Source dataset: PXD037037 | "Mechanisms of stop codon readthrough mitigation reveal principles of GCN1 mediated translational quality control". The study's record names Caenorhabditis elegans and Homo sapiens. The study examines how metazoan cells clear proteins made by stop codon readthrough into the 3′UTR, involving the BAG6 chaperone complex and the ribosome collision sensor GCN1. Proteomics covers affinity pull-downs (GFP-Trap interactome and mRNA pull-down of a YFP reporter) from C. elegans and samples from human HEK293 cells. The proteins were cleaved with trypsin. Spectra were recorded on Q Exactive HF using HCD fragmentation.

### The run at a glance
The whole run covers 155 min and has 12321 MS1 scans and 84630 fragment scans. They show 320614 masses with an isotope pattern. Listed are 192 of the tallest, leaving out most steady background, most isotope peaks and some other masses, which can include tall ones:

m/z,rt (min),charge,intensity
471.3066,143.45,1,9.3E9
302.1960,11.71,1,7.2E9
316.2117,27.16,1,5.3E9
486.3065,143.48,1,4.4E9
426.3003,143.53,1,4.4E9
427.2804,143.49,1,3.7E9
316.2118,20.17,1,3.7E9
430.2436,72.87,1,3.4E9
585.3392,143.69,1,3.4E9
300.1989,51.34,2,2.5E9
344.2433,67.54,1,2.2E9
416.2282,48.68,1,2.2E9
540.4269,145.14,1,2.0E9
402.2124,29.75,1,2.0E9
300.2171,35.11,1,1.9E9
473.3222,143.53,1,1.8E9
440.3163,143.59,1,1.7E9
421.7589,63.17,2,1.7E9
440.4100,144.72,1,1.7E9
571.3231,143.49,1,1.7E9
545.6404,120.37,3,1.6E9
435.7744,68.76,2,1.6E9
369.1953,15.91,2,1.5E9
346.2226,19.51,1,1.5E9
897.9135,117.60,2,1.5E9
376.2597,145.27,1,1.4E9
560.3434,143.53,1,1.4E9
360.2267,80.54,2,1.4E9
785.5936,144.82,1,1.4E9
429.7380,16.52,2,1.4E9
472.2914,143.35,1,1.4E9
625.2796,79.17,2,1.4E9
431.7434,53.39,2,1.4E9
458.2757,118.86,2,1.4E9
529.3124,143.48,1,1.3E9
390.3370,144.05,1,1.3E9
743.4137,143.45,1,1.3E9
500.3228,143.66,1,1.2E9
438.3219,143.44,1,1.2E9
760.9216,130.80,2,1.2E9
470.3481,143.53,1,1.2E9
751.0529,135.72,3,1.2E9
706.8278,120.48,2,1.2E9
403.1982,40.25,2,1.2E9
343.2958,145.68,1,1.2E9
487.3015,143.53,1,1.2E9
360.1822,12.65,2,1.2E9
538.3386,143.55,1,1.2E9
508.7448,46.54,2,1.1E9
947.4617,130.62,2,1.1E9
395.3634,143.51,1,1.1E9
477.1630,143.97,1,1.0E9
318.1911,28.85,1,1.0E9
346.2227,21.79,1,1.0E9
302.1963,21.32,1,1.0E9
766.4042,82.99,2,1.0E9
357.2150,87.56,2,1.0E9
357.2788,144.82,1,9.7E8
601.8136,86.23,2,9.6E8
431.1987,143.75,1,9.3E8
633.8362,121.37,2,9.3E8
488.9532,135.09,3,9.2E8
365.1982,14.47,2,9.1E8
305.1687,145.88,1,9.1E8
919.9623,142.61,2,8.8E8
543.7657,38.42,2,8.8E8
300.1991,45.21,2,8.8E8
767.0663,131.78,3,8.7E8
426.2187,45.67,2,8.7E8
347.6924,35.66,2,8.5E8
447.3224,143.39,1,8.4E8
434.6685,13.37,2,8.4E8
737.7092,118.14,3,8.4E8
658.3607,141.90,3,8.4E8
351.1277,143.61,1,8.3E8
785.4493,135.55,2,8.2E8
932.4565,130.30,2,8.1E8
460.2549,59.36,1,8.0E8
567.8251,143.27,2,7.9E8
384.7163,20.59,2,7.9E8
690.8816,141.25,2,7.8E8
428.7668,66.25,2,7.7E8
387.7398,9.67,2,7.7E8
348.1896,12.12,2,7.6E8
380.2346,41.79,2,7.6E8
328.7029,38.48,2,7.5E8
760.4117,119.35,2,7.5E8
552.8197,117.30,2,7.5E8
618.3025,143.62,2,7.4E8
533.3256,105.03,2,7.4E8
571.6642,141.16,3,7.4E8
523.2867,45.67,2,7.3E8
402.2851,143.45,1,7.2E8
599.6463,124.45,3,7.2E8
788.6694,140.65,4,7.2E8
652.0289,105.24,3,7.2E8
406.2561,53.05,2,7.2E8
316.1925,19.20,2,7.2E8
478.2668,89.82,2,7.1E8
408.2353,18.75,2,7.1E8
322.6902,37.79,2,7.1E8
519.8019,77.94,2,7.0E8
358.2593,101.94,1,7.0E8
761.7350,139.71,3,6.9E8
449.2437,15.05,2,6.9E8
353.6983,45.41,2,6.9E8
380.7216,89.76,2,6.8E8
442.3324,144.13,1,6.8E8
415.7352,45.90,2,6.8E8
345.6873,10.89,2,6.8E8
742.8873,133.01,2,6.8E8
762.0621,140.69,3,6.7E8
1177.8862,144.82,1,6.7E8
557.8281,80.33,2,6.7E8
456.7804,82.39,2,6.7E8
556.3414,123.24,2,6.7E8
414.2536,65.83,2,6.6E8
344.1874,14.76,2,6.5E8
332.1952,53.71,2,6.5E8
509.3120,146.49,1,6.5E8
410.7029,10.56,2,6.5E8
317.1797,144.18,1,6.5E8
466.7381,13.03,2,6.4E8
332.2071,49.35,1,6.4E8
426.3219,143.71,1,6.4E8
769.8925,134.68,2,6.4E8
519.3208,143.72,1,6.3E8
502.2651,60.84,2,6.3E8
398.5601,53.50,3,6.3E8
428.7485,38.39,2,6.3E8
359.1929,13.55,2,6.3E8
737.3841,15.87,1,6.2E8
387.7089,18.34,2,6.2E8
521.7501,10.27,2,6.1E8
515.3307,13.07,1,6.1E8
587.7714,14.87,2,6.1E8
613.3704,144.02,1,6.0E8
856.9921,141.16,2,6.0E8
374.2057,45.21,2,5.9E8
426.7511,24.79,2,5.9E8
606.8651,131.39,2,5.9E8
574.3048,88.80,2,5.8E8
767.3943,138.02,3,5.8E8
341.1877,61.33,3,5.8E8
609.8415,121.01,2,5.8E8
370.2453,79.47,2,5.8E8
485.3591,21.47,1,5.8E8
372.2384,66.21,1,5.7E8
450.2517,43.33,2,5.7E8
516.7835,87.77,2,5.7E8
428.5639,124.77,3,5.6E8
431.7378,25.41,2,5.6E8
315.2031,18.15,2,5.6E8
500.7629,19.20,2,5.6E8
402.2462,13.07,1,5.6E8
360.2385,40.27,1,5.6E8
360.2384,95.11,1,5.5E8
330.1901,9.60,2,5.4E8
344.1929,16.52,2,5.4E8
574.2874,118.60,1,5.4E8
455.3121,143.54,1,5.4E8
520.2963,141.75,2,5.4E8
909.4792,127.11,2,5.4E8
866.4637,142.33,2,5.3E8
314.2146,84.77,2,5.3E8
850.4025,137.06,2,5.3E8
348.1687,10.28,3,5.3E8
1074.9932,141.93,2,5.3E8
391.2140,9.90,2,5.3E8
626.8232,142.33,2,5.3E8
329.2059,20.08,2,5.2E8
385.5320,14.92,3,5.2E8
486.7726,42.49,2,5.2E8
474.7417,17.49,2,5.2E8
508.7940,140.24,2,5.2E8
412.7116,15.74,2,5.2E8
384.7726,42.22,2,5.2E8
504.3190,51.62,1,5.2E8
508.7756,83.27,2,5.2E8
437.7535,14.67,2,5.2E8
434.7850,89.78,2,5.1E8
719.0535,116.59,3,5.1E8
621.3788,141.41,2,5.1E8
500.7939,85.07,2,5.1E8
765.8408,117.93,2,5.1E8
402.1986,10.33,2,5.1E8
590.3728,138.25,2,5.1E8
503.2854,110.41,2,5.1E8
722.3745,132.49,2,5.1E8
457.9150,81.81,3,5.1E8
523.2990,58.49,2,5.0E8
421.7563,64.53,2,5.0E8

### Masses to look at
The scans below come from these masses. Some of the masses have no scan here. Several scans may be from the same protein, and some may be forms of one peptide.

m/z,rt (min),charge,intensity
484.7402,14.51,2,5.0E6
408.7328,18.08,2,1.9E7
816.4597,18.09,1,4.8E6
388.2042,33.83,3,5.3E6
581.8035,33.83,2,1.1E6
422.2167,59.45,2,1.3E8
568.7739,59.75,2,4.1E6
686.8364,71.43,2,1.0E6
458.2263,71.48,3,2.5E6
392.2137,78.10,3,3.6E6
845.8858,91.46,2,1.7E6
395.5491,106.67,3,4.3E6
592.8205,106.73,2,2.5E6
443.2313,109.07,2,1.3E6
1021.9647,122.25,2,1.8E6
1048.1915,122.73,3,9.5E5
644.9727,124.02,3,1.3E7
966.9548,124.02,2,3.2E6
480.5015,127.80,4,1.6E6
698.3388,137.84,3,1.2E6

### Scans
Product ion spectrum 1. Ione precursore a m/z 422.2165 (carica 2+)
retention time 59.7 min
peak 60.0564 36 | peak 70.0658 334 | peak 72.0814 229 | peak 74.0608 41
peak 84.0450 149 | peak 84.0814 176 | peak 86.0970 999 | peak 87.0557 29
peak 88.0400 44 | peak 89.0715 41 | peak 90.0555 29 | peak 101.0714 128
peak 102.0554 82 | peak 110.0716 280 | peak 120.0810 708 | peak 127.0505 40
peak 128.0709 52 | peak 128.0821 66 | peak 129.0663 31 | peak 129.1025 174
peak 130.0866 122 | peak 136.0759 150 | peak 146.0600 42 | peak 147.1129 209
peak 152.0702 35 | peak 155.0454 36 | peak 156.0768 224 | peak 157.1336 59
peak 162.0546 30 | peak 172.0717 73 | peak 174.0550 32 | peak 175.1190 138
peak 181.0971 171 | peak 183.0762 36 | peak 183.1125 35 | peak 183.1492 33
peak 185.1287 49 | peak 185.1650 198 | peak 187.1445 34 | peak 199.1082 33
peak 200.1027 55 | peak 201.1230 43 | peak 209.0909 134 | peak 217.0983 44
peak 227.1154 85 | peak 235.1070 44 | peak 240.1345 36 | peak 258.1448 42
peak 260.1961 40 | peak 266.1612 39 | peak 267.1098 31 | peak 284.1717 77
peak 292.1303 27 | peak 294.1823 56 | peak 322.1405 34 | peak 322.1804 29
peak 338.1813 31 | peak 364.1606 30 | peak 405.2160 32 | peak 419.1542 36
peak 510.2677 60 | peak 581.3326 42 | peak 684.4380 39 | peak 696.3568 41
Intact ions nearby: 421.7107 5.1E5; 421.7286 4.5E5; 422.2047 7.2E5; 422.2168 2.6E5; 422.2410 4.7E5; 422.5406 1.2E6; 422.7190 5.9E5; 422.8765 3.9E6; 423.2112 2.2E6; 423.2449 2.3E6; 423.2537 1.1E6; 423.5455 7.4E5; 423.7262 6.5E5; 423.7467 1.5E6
Annotated peaks: none made
Candidate peptides: unknown

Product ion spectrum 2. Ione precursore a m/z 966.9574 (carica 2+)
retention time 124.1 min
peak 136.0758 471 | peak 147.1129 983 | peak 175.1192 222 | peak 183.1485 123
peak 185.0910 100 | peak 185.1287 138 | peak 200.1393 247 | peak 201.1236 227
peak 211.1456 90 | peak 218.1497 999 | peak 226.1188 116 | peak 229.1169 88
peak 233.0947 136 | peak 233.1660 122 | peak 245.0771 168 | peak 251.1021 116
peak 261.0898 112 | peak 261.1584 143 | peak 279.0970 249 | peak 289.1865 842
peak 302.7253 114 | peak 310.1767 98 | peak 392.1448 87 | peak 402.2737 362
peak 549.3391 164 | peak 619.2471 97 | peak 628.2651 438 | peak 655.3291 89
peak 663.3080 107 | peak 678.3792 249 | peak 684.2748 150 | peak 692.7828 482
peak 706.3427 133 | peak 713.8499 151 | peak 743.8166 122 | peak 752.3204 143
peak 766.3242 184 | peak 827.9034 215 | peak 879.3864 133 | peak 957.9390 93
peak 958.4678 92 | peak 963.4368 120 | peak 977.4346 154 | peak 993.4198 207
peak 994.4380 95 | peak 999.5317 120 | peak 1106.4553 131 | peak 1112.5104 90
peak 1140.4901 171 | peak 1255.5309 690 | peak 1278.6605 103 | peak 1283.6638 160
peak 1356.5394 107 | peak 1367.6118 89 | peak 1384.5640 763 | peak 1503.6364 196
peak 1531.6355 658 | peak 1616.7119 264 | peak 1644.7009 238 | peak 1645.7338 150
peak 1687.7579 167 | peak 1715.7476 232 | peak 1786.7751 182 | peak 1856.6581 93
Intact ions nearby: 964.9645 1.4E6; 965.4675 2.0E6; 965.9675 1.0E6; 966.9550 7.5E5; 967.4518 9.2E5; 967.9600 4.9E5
Annotated peaks:
- 218.1497: y2
- 147.1129: y1
- 289.1865: y3
- 1384.5640: b11
- 1255.5309: b10
- 1531.6355: b12
- 692.7828: b11^2
- 136.0758: immonium Y
- 628.2651: b10^2
- 402.2737: y4
- 1616.7119: a13
- 279.0970: b2
- 678.3792: y6
- 200.1393: y2-H2O
- 1644.7009: b13
- 1715.7476: b14
- 201.1236: y2-NH3
- 827.9034: y14^2
- 993.4198: b8
- 1503.6364: a12
- 766.3242: b12^2
- 1786.7751: b15
- 1140.4901: b9
- 245.0771: int. DE
- 1687.7579: a14
- 549.3391: y5
- 713.8499: y12^2
- 684.2748: b11-NH3^2
- 261.1584: int. FL
- 185.1287: int. LA
- 879.3864: b7
- 233.1660: int. FL-CO
- 251.1021: a2
- 261.0898: b2-H2O
- 663.3080: b5
- 957.9390: p-H2O^2
- 229.1169: int. DL
- 392.1448: int. FDE
Candidate peptides:
#1 YDLDRSENFDEFLAAK (confident)
Protein: Fatty acid-binding protein homolog 3 (lbp-3, Q20222)

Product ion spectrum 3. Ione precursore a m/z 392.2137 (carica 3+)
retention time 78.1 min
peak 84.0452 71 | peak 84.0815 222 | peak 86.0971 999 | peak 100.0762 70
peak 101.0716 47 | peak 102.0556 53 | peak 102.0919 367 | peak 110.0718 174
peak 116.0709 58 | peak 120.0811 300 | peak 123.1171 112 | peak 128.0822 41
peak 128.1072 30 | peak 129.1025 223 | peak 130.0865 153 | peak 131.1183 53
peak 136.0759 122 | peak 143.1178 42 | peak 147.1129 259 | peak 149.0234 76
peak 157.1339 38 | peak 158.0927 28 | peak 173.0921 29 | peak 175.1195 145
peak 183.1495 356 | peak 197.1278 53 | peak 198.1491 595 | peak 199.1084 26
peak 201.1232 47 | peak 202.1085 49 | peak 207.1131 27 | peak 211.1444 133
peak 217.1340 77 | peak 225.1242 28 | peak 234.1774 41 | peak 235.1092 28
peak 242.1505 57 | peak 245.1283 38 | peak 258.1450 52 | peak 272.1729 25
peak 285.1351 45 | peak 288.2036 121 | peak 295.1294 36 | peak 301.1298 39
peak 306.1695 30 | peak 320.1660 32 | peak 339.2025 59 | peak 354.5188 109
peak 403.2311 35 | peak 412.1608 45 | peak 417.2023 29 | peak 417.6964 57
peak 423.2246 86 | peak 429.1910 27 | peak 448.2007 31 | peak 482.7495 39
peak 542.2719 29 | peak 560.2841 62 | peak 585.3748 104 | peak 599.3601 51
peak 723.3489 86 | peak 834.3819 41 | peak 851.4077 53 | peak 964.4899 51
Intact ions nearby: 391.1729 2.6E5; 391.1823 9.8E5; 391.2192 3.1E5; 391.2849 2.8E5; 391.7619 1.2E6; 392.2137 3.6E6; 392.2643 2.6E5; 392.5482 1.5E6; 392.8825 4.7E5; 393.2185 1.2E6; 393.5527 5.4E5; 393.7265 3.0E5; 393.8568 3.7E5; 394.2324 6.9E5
Annotated peaks:
- 86.0971: immonium L/I
- 183.1495: a2
- 120.0811: immonium F
- 147.1129: y1
- 129.1025: y1-H2O
- 84.0815: immonium K-NH3
- 110.0718: immonium H
- 130.0865: y1-NH3
- 211.1444: b2
- 136.0759: immonium Y
- 354.5188: y8^3
- 723.3489: y5
- 423.2246: y3
- 84.0452: immonium E-H2O
- 560.2841: y4
- 339.2025: int. PLQ
- 242.1505: int. LQ
- 417.6964: y6-NH3^2
- 851.4077: y6
- 102.0556: immonium E
- 258.1450: y2-H2O
- 964.4899: y7
- 101.0716: immonium Q
- 285.1351: int. HF
- 834.3819: y6-NH3
- 301.1298: int. YH
- 482.7495: y7^2
- 448.2007: int. YHF
- 542.2719: y4-H2O
- 417.2023: y6-H2O^2
- 429.1910: int. QYH
Candidate peptides:
#1 LPLQYHFEK (confident)
Protein: Heparan sulfate 2-O-sulfotransferase hst-2 (hst-2, O17645)

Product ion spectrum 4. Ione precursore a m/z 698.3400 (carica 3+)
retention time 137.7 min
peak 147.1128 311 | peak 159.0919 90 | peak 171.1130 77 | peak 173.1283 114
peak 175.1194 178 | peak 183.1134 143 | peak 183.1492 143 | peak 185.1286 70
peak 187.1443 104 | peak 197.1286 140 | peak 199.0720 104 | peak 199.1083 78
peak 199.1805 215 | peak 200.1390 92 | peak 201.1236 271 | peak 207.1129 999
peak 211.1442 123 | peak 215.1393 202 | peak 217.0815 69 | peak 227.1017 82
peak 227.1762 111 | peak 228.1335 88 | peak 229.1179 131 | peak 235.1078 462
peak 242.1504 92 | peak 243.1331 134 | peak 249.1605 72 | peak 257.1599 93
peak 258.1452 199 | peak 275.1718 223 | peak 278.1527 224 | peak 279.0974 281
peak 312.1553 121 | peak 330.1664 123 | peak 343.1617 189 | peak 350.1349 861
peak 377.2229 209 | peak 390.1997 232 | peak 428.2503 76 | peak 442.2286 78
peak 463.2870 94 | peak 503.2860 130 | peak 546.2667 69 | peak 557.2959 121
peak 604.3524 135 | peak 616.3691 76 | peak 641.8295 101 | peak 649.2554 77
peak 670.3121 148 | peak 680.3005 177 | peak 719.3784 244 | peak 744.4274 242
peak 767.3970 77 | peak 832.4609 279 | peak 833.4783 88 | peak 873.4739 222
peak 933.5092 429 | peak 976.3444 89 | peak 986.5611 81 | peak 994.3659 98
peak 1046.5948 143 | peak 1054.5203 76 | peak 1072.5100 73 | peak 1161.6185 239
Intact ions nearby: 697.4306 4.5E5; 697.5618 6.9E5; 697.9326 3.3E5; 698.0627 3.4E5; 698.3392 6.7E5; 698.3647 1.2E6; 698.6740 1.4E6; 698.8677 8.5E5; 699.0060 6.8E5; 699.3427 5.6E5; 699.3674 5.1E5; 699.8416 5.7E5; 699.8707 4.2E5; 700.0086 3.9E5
Annotated peaks:
- 147.1128: y1
- 744.4274: y7
- 390.1997: y3
- 275.1718: y2
- 873.4739: y8
- 258.1452: y2-NH3
- 503.2860: y4
- 994.3659: b9
- 257.1599: y2-H2O
- 976.3444: b9-H2O
- 986.5611: y9
- 649.2554: b6
- 616.3691: y5
Candidate peptides:
#1 M(ox)GDTVEESELIEGALIDQK (confident)
Protein: T-complex protein 1 subunit delta (cct-4, P47208)

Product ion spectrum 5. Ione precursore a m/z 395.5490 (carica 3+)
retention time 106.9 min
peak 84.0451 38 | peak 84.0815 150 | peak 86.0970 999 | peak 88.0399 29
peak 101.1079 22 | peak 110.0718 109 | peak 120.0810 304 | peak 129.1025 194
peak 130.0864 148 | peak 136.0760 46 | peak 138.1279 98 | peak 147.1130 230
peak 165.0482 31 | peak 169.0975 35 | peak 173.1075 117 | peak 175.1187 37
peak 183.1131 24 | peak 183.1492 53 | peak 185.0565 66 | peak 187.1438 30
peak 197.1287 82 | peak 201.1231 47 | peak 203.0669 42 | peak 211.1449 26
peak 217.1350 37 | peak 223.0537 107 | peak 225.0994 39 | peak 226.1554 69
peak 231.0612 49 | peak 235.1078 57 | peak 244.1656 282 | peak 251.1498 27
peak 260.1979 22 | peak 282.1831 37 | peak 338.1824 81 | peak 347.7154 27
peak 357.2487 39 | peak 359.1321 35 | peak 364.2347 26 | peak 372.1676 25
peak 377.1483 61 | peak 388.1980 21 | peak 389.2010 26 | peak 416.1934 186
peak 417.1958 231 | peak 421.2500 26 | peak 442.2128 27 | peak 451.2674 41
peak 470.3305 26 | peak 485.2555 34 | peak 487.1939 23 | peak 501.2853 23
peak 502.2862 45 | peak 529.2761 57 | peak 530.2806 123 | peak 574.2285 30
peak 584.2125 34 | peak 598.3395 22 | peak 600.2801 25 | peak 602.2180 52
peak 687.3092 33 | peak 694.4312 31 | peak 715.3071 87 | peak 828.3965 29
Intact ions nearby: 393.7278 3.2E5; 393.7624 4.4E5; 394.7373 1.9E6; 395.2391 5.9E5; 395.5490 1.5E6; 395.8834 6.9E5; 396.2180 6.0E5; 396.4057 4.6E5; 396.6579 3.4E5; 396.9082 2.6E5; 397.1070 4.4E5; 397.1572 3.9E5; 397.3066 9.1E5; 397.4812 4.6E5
Annotated peaks:
- 86.0970: immonium L/I
- 120.0810: immonium F
- 244.1656: y2
- 147.1130: y1
- 129.1025: y1-H2O
- 84.0815: immonium K-NH3
- 130.0864: y1-NH3
- 110.0718: immonium H
- 715.3071: b6
- 338.1824: int. SHL
- 226.1554: y2-H2O
- 235.1078: int. FS
- 183.1492: int. LP-CO
- 231.0612: int. DD
- 201.1231: a2
- 203.0669: int. DD-CO
- 451.2674: int. SHLL
- 357.2487: y3
- 225.0994: int. SH
- 687.3092: a6
- 694.4312: y6
- 828.3965: b7
- 88.0399: immonium D
- 251.1498: int. HL
- 347.7154: y6^2
- 211.1449: int. LP
- 421.2500: y7^2
- 364.2347: int. HLL
- 470.3305: y4
- 372.1676: int. FSH
- 487.1939: int. DFSH
- 101.1079: immonium K
Candidate peptides:
#1 IDDFSHLLPK (confident)
Protein: CARMIL pleckstrin homology domain-containing protein (crml-1, Q21301)

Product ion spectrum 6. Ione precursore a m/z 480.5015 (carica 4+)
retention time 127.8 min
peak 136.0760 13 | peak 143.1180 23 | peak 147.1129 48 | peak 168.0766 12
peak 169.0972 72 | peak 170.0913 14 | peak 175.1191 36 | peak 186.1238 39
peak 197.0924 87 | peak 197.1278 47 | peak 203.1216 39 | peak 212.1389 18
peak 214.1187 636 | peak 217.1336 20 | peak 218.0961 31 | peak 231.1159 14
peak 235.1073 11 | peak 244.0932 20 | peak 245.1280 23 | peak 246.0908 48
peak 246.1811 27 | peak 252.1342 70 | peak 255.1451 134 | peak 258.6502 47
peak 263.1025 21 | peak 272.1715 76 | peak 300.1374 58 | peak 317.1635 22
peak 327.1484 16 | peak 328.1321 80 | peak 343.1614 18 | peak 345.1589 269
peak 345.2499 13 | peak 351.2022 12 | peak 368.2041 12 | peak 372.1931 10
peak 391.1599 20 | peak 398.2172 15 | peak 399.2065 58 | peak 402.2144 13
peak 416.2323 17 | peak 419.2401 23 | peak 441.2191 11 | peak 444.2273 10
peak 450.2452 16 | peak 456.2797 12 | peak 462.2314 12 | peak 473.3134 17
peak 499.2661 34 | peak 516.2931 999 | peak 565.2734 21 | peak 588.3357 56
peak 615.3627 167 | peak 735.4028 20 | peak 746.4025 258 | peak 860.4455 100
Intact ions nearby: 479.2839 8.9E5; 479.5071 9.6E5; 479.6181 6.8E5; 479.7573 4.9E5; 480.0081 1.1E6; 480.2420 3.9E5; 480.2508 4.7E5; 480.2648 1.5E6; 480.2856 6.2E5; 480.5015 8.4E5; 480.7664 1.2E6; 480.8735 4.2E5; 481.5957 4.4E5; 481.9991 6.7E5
Annotated peaks:
- 175.1191: y1
- 565.2734: y4
- 450.2452: y3
- 136.0760: immonium Y
- 462.2314: b8^2
Candidate peptides:
#1 LPAFYHGHVAFIDFQR selected as M+1 (tentative)
Protein: Heparan sulfate 2-O-sulfotransferase hst-2 (hst-2, O17645), if the peptide is right

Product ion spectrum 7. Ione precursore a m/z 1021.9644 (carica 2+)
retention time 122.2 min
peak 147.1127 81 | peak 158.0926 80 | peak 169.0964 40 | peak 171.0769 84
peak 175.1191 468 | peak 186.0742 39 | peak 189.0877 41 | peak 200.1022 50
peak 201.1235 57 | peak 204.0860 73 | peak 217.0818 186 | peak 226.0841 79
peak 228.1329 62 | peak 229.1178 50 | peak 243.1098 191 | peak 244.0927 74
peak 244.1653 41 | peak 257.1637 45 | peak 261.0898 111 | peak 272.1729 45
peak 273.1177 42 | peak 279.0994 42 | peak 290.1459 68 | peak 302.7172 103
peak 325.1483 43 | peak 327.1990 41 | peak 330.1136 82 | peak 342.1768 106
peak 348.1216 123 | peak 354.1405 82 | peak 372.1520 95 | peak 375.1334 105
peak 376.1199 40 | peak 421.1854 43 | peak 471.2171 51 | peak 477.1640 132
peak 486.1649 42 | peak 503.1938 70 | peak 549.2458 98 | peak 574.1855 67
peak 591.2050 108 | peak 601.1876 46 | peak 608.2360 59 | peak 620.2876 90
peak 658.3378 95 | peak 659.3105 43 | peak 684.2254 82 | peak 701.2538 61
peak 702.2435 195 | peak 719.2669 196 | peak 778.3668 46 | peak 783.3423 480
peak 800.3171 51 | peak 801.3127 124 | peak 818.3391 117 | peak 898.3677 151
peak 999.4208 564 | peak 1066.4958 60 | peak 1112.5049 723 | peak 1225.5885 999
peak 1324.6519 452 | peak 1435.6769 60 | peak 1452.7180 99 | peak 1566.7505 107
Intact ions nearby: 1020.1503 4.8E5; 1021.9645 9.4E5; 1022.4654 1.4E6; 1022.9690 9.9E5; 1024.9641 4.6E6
Annotated peaks:
- 1225.5885: y10
- 1112.5049: y9
- 999.4208: y8
- 783.3423: y6
- 175.1191: y1
- 1324.6519: y11
- 719.2669: b6
- 702.2435: b6-NH3
- 243.1098: int. NQ
- 217.0818: b2
- 898.3677: y7
- 477.1640: b4
- 801.3127: b7-NH3
- 348.1216: b3
- 818.3391: b7
- 261.0898: int. ME
- 591.2050: b5
- 1566.7505: y13
- 342.1768: int. NQV
- 375.1334: int. MEN
- 1452.7180: y12
- 549.2458: y4
- 372.1520: int. ENQ
- 620.2876: y5
- 330.1136: b3-H2O
- 354.1405: int. ENQ-H2O
- 158.0926: y1-NH3
- 226.0841: int. EN-H2O
- 244.0927: int. EN
- 503.1938: int. MENQ
- 290.1459: y2
- 574.1855: b5-NH3
- 228.1329: int. QV
- 701.2538: b6-H2O
- 1435.6769: y12-NH3
- 800.3171: b7-H2O
- 471.2171: int. ENQV
- 200.1022: int. AQ
- 421.1854: y3
- 279.0994: int. DY
- 273.1177: y2-NH3
- 189.0877: a2
- 376.1199: int. DME
Candidate peptides:
#1 TDMENQVIITDYAQMDR (confident)
Protein: T-complex protein 1 subunit delta (cct-4, P47208)

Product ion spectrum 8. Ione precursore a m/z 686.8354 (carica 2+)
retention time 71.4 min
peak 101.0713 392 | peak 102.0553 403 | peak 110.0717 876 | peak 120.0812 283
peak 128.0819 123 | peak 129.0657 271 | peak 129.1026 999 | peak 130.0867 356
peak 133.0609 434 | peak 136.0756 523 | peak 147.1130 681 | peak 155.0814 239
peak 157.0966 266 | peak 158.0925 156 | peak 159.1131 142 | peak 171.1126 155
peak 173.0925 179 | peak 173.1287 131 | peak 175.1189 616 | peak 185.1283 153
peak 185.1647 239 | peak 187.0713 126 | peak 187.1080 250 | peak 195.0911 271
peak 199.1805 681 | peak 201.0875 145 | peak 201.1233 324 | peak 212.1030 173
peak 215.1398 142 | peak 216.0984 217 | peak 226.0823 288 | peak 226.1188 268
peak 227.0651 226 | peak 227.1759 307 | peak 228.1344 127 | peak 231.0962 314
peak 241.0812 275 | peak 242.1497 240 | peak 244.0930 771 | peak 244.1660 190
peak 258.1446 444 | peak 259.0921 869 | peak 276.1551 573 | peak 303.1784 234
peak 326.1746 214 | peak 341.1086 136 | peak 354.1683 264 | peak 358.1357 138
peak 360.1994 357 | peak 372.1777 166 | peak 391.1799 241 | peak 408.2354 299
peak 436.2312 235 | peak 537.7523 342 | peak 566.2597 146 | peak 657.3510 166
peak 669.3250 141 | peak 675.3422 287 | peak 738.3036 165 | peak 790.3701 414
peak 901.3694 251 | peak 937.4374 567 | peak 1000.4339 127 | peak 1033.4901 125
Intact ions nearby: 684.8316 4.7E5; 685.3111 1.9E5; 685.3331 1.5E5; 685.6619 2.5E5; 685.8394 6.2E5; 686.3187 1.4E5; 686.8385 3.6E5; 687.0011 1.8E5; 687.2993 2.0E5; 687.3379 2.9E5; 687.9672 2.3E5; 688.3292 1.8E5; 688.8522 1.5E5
Annotated peaks:
- 110.0717: immonium H
- 175.1189: y1
- 937.4374: y8
- 790.3701: y7
- 101.0713: a2
- 360.1994: y3
- 537.7523: y9^2
- 408.2354: a5
- 675.3422: y6
- 120.0812: immonium F
- 129.0657: b2
- 242.1497: b3
- 436.2312: b5
- 158.0925: y1-NH3
- 566.2597: y10^2
Candidate peptides:
#1 GALGHFDSLDANR (confident)
Protein: Heparan sulfate 2-O-sulfotransferase hst-2 (hst-2, O17645)

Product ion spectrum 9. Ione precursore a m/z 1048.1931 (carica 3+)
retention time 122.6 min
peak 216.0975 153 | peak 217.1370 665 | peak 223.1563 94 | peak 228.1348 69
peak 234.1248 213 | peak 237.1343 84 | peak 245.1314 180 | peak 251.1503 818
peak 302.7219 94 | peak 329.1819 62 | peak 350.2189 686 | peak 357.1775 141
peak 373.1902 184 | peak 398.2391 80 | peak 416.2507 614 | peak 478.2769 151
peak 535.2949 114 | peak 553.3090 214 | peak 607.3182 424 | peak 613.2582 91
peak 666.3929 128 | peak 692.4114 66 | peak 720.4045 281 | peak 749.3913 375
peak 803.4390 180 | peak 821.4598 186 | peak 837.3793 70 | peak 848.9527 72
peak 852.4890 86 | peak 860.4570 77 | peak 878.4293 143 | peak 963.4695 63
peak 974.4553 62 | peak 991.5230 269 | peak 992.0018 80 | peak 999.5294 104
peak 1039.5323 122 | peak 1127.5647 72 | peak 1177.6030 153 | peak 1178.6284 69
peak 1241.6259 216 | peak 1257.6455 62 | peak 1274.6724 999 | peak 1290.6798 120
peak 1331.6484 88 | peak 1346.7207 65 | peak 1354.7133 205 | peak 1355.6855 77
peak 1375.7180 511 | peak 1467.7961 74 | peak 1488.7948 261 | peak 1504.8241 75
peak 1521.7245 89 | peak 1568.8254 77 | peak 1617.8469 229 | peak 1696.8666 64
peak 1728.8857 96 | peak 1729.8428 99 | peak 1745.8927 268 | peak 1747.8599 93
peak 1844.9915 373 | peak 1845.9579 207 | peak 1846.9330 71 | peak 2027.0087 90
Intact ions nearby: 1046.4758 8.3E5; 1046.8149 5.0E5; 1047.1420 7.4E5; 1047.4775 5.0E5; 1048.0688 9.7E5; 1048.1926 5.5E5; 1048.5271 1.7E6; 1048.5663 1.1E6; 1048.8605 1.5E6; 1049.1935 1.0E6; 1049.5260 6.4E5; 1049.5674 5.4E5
Annotated peaks:
- 350.2189: int. VIH
- 217.1370: a2
- 416.2507: y4
- 1241.6259: y11
- 553.3090: y5
- 1354.7133: y12
- 373.1902: b3
- 245.1314: b2
- 666.3929: y6
- 535.2949: y5-H2O
- 999.5294: y9
- 2027.0087: y19
- 852.4890: y8
- 398.2391: y4-H2O
- 1568.8254: y14
- 1467.7961: y13
- 848.9527: y16^2
- 329.1819: int. IQS
Candidate peptides:
#1 MIQSGNGDVTITNDGATILNQM(ox)SVIHPTAK (fairly confident)
Protein: T-complex protein 1 subunit delta (cct-4, P47208)

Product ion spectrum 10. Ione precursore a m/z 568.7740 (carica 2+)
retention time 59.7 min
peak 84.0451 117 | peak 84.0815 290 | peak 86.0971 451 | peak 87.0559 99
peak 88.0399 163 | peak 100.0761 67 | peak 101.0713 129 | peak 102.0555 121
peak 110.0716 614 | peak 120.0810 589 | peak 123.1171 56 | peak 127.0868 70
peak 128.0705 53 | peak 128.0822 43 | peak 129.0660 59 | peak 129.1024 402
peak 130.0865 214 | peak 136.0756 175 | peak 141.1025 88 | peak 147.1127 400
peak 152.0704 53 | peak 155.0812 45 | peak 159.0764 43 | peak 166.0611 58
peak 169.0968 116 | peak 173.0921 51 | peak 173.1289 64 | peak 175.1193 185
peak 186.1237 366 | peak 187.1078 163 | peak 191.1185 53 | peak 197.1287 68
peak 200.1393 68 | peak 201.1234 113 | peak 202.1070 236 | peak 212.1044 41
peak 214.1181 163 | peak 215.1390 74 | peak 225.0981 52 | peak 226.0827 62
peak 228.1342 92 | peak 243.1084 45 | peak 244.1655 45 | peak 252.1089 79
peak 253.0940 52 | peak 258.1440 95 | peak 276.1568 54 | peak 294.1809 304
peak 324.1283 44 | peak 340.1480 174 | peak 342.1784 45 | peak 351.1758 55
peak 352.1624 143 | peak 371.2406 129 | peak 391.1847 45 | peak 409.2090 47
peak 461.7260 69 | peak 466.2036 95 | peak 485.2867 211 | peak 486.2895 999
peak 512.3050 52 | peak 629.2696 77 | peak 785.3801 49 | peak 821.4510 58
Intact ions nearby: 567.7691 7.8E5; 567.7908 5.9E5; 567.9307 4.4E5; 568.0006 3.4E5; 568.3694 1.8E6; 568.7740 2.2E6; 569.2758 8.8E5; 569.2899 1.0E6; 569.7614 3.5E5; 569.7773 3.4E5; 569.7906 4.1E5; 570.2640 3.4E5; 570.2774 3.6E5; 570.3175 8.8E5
Annotated peaks:
- 110.0716: immonium H
- 120.0810: immonium F
- 129.1024: y1-H2O
- 147.1127: y1
- 294.1809: y2
- 84.0815: immonium K-NH3
- 130.0865: y1-NH3
- 136.0756: immonium Y
- 88.0399: a1
- 187.1078: a2
- 352.1624: b3
- 87.0559: immonium N
- 466.2036: b4
- 461.7260: y7^2
- 351.1758: int. VHN
- 785.3801: y6
- 409.2090: y3
Candidate peptides:
#1 DVHNVYDFK (confident)
Protein: Isocitrate dehydrogenase [NADP] (idh-2, O17643)

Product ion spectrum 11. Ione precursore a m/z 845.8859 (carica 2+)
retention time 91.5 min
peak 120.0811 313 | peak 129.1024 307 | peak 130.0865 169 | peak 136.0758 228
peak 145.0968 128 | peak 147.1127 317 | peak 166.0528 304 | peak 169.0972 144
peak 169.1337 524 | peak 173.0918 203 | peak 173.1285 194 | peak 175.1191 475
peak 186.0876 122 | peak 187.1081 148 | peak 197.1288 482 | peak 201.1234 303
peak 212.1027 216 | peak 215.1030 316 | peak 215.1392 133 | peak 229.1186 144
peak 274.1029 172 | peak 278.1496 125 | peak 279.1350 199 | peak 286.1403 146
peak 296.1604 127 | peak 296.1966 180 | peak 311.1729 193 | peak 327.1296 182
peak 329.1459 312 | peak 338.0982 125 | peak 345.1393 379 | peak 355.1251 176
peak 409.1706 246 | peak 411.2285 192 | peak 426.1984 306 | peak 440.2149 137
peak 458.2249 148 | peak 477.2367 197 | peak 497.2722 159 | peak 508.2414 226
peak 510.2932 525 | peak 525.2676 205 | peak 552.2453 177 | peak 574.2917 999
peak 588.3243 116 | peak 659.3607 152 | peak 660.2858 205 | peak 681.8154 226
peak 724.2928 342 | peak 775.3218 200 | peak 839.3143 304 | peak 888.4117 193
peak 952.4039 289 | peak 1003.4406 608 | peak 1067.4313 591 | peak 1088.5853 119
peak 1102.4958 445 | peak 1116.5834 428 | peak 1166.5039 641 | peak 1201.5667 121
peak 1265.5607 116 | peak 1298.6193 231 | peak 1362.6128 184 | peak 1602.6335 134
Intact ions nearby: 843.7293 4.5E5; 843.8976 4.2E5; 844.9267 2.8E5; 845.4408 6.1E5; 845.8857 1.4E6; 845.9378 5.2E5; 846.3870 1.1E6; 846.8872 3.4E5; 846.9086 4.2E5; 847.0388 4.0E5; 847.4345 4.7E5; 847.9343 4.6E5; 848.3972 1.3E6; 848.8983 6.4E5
Annotated peaks:
- 1166.5039: y10
- 1067.4313: y9
- 175.1191: y1
- 1102.4958: y10-CH4SO
- 724.2928: y6
- 215.1030: b2
- 329.1459: b3
- 426.1984: b4
- 839.3143: y7
- 952.4039: y8
- 409.1706: b4-NH3
- 1298.6193: y12-CH4SO
- 508.2414: b5-NH3
- 681.8154: y12^2
- 525.2676: b5
- 775.3218: y7-CH4SO
- 311.1729: int. NPV
- 888.4117: y8-CH4SO
- 1362.6128: y12
- 327.1296: int. DNP
- 296.1966: int. PVV
- 552.2453: y4
- 497.2722: a5
- 187.1081: a2
- 286.1403: int. LDG
- 1201.5667: y11-CH4SO
- 1265.5607: y11
Candidate peptides:
#1 VDNPVVDLDGDEM(ox)TR (confident)
Protein: Isocitrate dehydrogenase [NADP] (idh-2, O17643)

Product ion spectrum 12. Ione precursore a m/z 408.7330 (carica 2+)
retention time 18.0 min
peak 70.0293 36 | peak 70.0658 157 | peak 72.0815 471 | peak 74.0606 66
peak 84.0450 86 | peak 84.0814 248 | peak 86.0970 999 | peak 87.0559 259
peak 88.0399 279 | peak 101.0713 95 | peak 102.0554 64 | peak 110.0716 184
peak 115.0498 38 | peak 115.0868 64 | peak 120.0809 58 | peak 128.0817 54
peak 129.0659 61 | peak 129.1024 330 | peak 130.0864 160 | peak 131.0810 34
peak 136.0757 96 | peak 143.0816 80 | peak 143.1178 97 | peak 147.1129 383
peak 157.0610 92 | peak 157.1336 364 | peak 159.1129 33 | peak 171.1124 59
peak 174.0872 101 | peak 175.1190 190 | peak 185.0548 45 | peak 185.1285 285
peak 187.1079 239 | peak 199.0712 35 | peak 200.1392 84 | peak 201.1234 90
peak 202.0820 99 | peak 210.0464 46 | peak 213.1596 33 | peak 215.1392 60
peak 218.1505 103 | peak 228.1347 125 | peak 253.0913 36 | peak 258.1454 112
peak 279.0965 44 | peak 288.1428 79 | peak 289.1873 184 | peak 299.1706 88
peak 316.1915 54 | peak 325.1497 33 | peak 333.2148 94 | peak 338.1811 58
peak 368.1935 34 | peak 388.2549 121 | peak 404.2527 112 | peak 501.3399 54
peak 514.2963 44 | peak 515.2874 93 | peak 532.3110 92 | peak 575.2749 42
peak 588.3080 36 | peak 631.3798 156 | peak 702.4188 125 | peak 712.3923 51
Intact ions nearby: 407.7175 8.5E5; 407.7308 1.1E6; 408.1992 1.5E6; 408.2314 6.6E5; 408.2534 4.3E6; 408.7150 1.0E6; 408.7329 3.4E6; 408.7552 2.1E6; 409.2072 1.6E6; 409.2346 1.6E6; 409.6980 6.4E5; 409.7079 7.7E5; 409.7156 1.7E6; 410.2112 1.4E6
Annotated peaks:
- 86.0970: immonium L/I
- 72.0815: immonium V
- 147.1129: y1
- 129.1024: y1-H2O
- 87.0559: a1
- 84.0814: immonium K-NH3
- 289.1873: y3
- 130.0864: y1-NH3
- 702.4188: y7
- 388.2549: y4
- 218.1505: y2
- 174.0872: a2
- 202.0820: b2
- 201.1234: y2-NH3
- 200.1392: y2-H2O
- 501.3399: y5
- 185.0548: b2-NH3
Candidate peptides:
#1 NSNIVAAK (confident)
Protein: T-complex protein 1 subunit delta (cct-4, P47208)

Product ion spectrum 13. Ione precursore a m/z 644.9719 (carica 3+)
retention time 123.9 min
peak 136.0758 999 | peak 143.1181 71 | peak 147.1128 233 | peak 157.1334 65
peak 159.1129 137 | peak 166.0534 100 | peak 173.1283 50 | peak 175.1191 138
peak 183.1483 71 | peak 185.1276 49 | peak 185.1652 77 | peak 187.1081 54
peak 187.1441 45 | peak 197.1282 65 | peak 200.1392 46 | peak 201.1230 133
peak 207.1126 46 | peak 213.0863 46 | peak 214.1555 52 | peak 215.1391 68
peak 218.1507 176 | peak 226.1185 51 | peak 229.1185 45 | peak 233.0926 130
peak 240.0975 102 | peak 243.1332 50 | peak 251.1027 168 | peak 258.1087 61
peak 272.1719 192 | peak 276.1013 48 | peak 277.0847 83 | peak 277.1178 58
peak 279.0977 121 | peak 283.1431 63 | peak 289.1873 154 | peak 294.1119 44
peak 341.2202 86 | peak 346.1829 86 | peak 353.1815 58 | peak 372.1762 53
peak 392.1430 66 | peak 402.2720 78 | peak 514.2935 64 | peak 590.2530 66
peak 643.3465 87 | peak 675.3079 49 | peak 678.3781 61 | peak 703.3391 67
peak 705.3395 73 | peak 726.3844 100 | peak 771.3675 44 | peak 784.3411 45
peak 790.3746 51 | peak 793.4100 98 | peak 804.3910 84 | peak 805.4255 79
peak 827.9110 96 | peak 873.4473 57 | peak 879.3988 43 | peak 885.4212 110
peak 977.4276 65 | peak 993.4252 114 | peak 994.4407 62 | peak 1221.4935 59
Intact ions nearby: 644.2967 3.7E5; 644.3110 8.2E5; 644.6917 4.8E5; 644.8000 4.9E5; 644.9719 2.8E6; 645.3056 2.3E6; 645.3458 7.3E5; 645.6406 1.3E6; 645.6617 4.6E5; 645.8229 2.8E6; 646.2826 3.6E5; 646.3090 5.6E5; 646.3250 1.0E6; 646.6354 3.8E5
Same neutral mass as scan 2, in a different charge state and at about the same time. The peaks in common include scan 2's b2, b8, y1, y2, y3, y4, y6 and y14^2.
Annotated peaks:
- 136.0758: immonium Y
- 147.1128: y1
- 218.1507: y2
- 251.1027: a2
- 289.1873: y3
- 201.1230: y2-NH3
- 279.0977: b2
- 993.4252: b8
- 885.4212: y15^2
- 793.4100: y7
- 827.9110: y14^2
- 402.2720: y4
- 705.3395: y12-NH3^2
- 392.1430: int. FDE
- 157.1334: int. LA-CO
- 678.3781: y6
- 277.1178: int. EF
- 185.1276: int. LA
- 200.1392: y2-H2O
- 229.1185: int. DL
- 771.3675: y13^2
Candidate peptides:
#1 YDLDRSENFDEFLAAK (confident)
Protein: Fatty acid-binding protein homolog 3 (lbp-3, Q20222)

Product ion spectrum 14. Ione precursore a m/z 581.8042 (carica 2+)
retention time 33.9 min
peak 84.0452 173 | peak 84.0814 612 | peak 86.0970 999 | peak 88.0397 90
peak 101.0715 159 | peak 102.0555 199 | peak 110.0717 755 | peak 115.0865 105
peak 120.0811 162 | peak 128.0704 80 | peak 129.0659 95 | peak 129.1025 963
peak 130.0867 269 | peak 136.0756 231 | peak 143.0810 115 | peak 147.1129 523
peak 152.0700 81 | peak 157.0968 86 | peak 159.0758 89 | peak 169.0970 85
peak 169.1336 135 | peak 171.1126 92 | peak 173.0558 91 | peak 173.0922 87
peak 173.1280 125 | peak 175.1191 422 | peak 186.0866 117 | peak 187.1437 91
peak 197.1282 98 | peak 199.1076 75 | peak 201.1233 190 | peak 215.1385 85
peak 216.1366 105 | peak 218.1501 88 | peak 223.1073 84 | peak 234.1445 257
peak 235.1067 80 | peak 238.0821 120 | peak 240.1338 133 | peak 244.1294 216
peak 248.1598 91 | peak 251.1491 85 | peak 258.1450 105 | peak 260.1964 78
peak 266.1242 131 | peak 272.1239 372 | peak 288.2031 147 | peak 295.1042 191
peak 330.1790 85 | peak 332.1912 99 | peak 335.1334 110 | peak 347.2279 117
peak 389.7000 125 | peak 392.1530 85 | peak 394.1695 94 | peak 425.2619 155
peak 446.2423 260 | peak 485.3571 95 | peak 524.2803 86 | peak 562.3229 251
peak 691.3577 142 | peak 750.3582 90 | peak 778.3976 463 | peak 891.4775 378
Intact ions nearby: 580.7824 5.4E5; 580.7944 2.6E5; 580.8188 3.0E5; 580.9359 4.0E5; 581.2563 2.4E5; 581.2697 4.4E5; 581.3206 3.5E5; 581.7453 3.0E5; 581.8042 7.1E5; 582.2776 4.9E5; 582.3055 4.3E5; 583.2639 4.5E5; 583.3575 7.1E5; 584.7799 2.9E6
Annotated peaks:
- 86.0970: immonium L/I
- 110.0717: immonium H
- 778.3976: y6
- 175.1191: y1
- 891.4775: y7
- 272.1239: b3
- 446.2423: y7^2
- 562.3229: y4
- 244.1294: a3
- 102.0555: immonium E
- 84.0452: immonium E-H2O
- 425.2619: y3
- 288.2031: y2
- 691.3577: y5
- 389.7000: y6^2
- 173.0558: b2
- 88.0397: a1
Candidate peptides:
#1 DGVLSEHHIR (confident)
Protein: Fatty acid-binding protein homolog 3 (lbp-3, Q20222)

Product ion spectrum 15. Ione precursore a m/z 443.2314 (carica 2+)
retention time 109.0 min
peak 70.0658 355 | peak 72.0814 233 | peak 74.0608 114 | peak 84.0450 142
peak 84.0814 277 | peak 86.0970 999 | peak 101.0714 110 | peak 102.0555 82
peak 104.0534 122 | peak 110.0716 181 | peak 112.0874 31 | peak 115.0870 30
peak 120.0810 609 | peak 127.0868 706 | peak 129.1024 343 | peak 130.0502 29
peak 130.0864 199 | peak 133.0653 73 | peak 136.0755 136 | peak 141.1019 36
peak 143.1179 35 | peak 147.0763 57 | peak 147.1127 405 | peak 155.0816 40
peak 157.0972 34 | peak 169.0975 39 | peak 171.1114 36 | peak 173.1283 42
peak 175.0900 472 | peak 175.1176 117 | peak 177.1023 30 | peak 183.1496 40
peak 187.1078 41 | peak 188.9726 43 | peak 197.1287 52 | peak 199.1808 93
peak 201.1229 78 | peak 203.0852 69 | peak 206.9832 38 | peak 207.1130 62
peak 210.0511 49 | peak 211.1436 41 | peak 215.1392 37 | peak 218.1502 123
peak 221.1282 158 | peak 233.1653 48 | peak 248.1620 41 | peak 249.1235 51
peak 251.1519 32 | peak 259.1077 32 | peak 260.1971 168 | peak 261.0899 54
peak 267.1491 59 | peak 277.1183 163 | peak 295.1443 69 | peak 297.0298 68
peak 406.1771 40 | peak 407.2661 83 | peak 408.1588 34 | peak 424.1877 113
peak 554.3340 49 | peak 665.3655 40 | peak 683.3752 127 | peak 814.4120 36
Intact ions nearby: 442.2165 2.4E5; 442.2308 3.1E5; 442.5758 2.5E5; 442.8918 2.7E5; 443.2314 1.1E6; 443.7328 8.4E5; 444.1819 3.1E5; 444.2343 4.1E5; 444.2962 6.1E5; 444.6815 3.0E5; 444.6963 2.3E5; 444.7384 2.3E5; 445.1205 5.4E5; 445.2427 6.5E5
Annotated peaks:
- 86.0970: immonium L/I
- 120.0810: immonium F
- 175.0900: a2
- 147.1127: y1
- 129.1024: y1-H2O
- 84.0814: immonium K-NH3
- 130.0864: y1-NH3
- 260.1971: y2
- 277.1183: int. EF
- 84.0450: immonium E-H2O
- 683.3752: y5
- 104.0534: immonium M
- 424.1877: int. EFF
- 407.2661: y3
- 102.0555: immonium E
- 203.0852: b2
- 295.1443: int. FF
- 267.1491: int. FF-CO
- 261.0899: int. ME
- 249.1235: int. EF-CO
- 554.3340: y4
- 665.3655: y5-H2O
- 406.1771: int. EFF-H2O
- 814.4120: y6
- 408.1588: int. MEF
- 259.1077: int. EF-H2O
Candidate peptides:
#1 AMEFFIK (confident)
Protein: Protein NATD1 (CELE_ZK1098.11, G5EE42)

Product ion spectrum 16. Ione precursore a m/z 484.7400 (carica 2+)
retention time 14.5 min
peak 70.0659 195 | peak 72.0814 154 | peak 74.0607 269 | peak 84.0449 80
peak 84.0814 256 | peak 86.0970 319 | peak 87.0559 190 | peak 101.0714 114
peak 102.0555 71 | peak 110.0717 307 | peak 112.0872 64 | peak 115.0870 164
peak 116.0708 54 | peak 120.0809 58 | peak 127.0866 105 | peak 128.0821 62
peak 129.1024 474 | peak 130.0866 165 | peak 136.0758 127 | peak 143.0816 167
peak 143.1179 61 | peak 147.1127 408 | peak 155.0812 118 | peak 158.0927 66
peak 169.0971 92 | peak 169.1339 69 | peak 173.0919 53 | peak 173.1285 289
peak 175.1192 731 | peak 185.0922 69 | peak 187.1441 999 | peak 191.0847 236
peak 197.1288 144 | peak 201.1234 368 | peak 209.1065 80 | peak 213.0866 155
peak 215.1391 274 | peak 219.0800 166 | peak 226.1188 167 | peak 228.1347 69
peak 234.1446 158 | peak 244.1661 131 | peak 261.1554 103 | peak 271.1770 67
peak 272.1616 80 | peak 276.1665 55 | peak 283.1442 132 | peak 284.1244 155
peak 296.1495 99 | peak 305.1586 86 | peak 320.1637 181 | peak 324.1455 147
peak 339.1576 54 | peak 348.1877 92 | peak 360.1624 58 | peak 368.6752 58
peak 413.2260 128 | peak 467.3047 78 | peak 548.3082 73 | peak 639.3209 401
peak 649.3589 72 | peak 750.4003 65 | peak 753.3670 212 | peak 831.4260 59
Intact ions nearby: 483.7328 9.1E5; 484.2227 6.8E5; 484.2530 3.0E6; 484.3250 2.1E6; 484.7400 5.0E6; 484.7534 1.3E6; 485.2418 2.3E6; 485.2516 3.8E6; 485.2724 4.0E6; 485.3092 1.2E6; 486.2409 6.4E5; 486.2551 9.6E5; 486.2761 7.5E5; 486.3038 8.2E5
Annotated peaks:
- 129.1024: y1-H2O
- 147.1127: y1
- 86.0970: immonium L/I
- 74.0607: immonium T
- 84.0814: immonium K-NH3
- 191.0847: a2
- 87.0559: immonium N
- 219.0800: b2
- 130.0866: y1-NH3
- 234.1446: y2
- 155.0812: b2-CH4SO
- 348.1877: y3
- 548.3082: y5
- 649.3589: y6
- 750.4003: y7
Candidate peptides:
#1 M(ox)ATTSLNSK (confident)
Protein: T-complex protein 1 subunit delta (cct-4, P47208)

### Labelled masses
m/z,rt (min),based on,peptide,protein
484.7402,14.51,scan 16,M(ox)ATTSLNSK,cct-4
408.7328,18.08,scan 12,NSNIVAAK,cct-4
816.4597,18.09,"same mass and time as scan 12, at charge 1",NSNIVAAK,cct-4
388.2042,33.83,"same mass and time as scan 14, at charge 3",DGVLSEHHIR,lbp-3
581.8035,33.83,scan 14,DGVLSEHHIR,lbp-3
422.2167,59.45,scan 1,unknown,-
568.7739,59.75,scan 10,DVHNVYDFK,idh-2
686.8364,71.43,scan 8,GALGHFDSLDANR,hst-2
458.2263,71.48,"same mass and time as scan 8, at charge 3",GALGHFDSLDANR,hst-2
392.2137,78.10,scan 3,LPLQYHFEK,hst-2
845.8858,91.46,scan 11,VDNPVVDLDGDEM(ox)TR,idh-2
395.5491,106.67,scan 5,IDDFSHLLPK,crml-1
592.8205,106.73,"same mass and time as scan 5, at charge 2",IDDFSHLLPK,crml-1
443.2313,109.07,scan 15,AMEFFIK,Protein NATD1 (G5EE42)
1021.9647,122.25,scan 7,TDMENQVIITDYAQMDR,cct-4
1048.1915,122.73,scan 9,MIQSGNGDVTITNDGATILNQM(ox)SVIHPTAK,cct-4
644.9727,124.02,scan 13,YDLDRSENFDEFLAAK,lbp-3
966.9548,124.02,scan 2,YDLDRSENFDEFLAAK,lbp-3
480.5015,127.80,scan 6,LPAFYHGHVAFIDFQR selected as M+1 (only a guess),"hst-2, if the peptide is right"
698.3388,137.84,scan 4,M(ox)GDTVEESELIEGALIDQK,cct-4

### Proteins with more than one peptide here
- Scans 2, 13 and 14: 2 peptides of Fatty acid-binding protein homolog 3 (lbp-3, Q20222). These scans cover residues 31-46 and 114-123 of its 165 residues.
- Scans 3 and 8: 2 peptides of Heparan sulfate 2-O-sulfotransferase hst-2 (hst-2, O17645). These scans cover residues 240-252 and 312-320 of its 324 residues. Scan 6 may belong here too.
- Scans 4, 7, 9, 12 and 16: 5 peptides of T-complex protein 1 subunit delta (cct-4, P47208). These scans cover residues 34-41, 59-88, 165-173, 213-231 and 258-274 of its 540 residues.
- Scans 10 and 11: 2 peptides of Isocitrate dehydrogenase [NADP] (idh-2, O17643). These scans cover residues 29-43 and 187-195 of its 435 residues.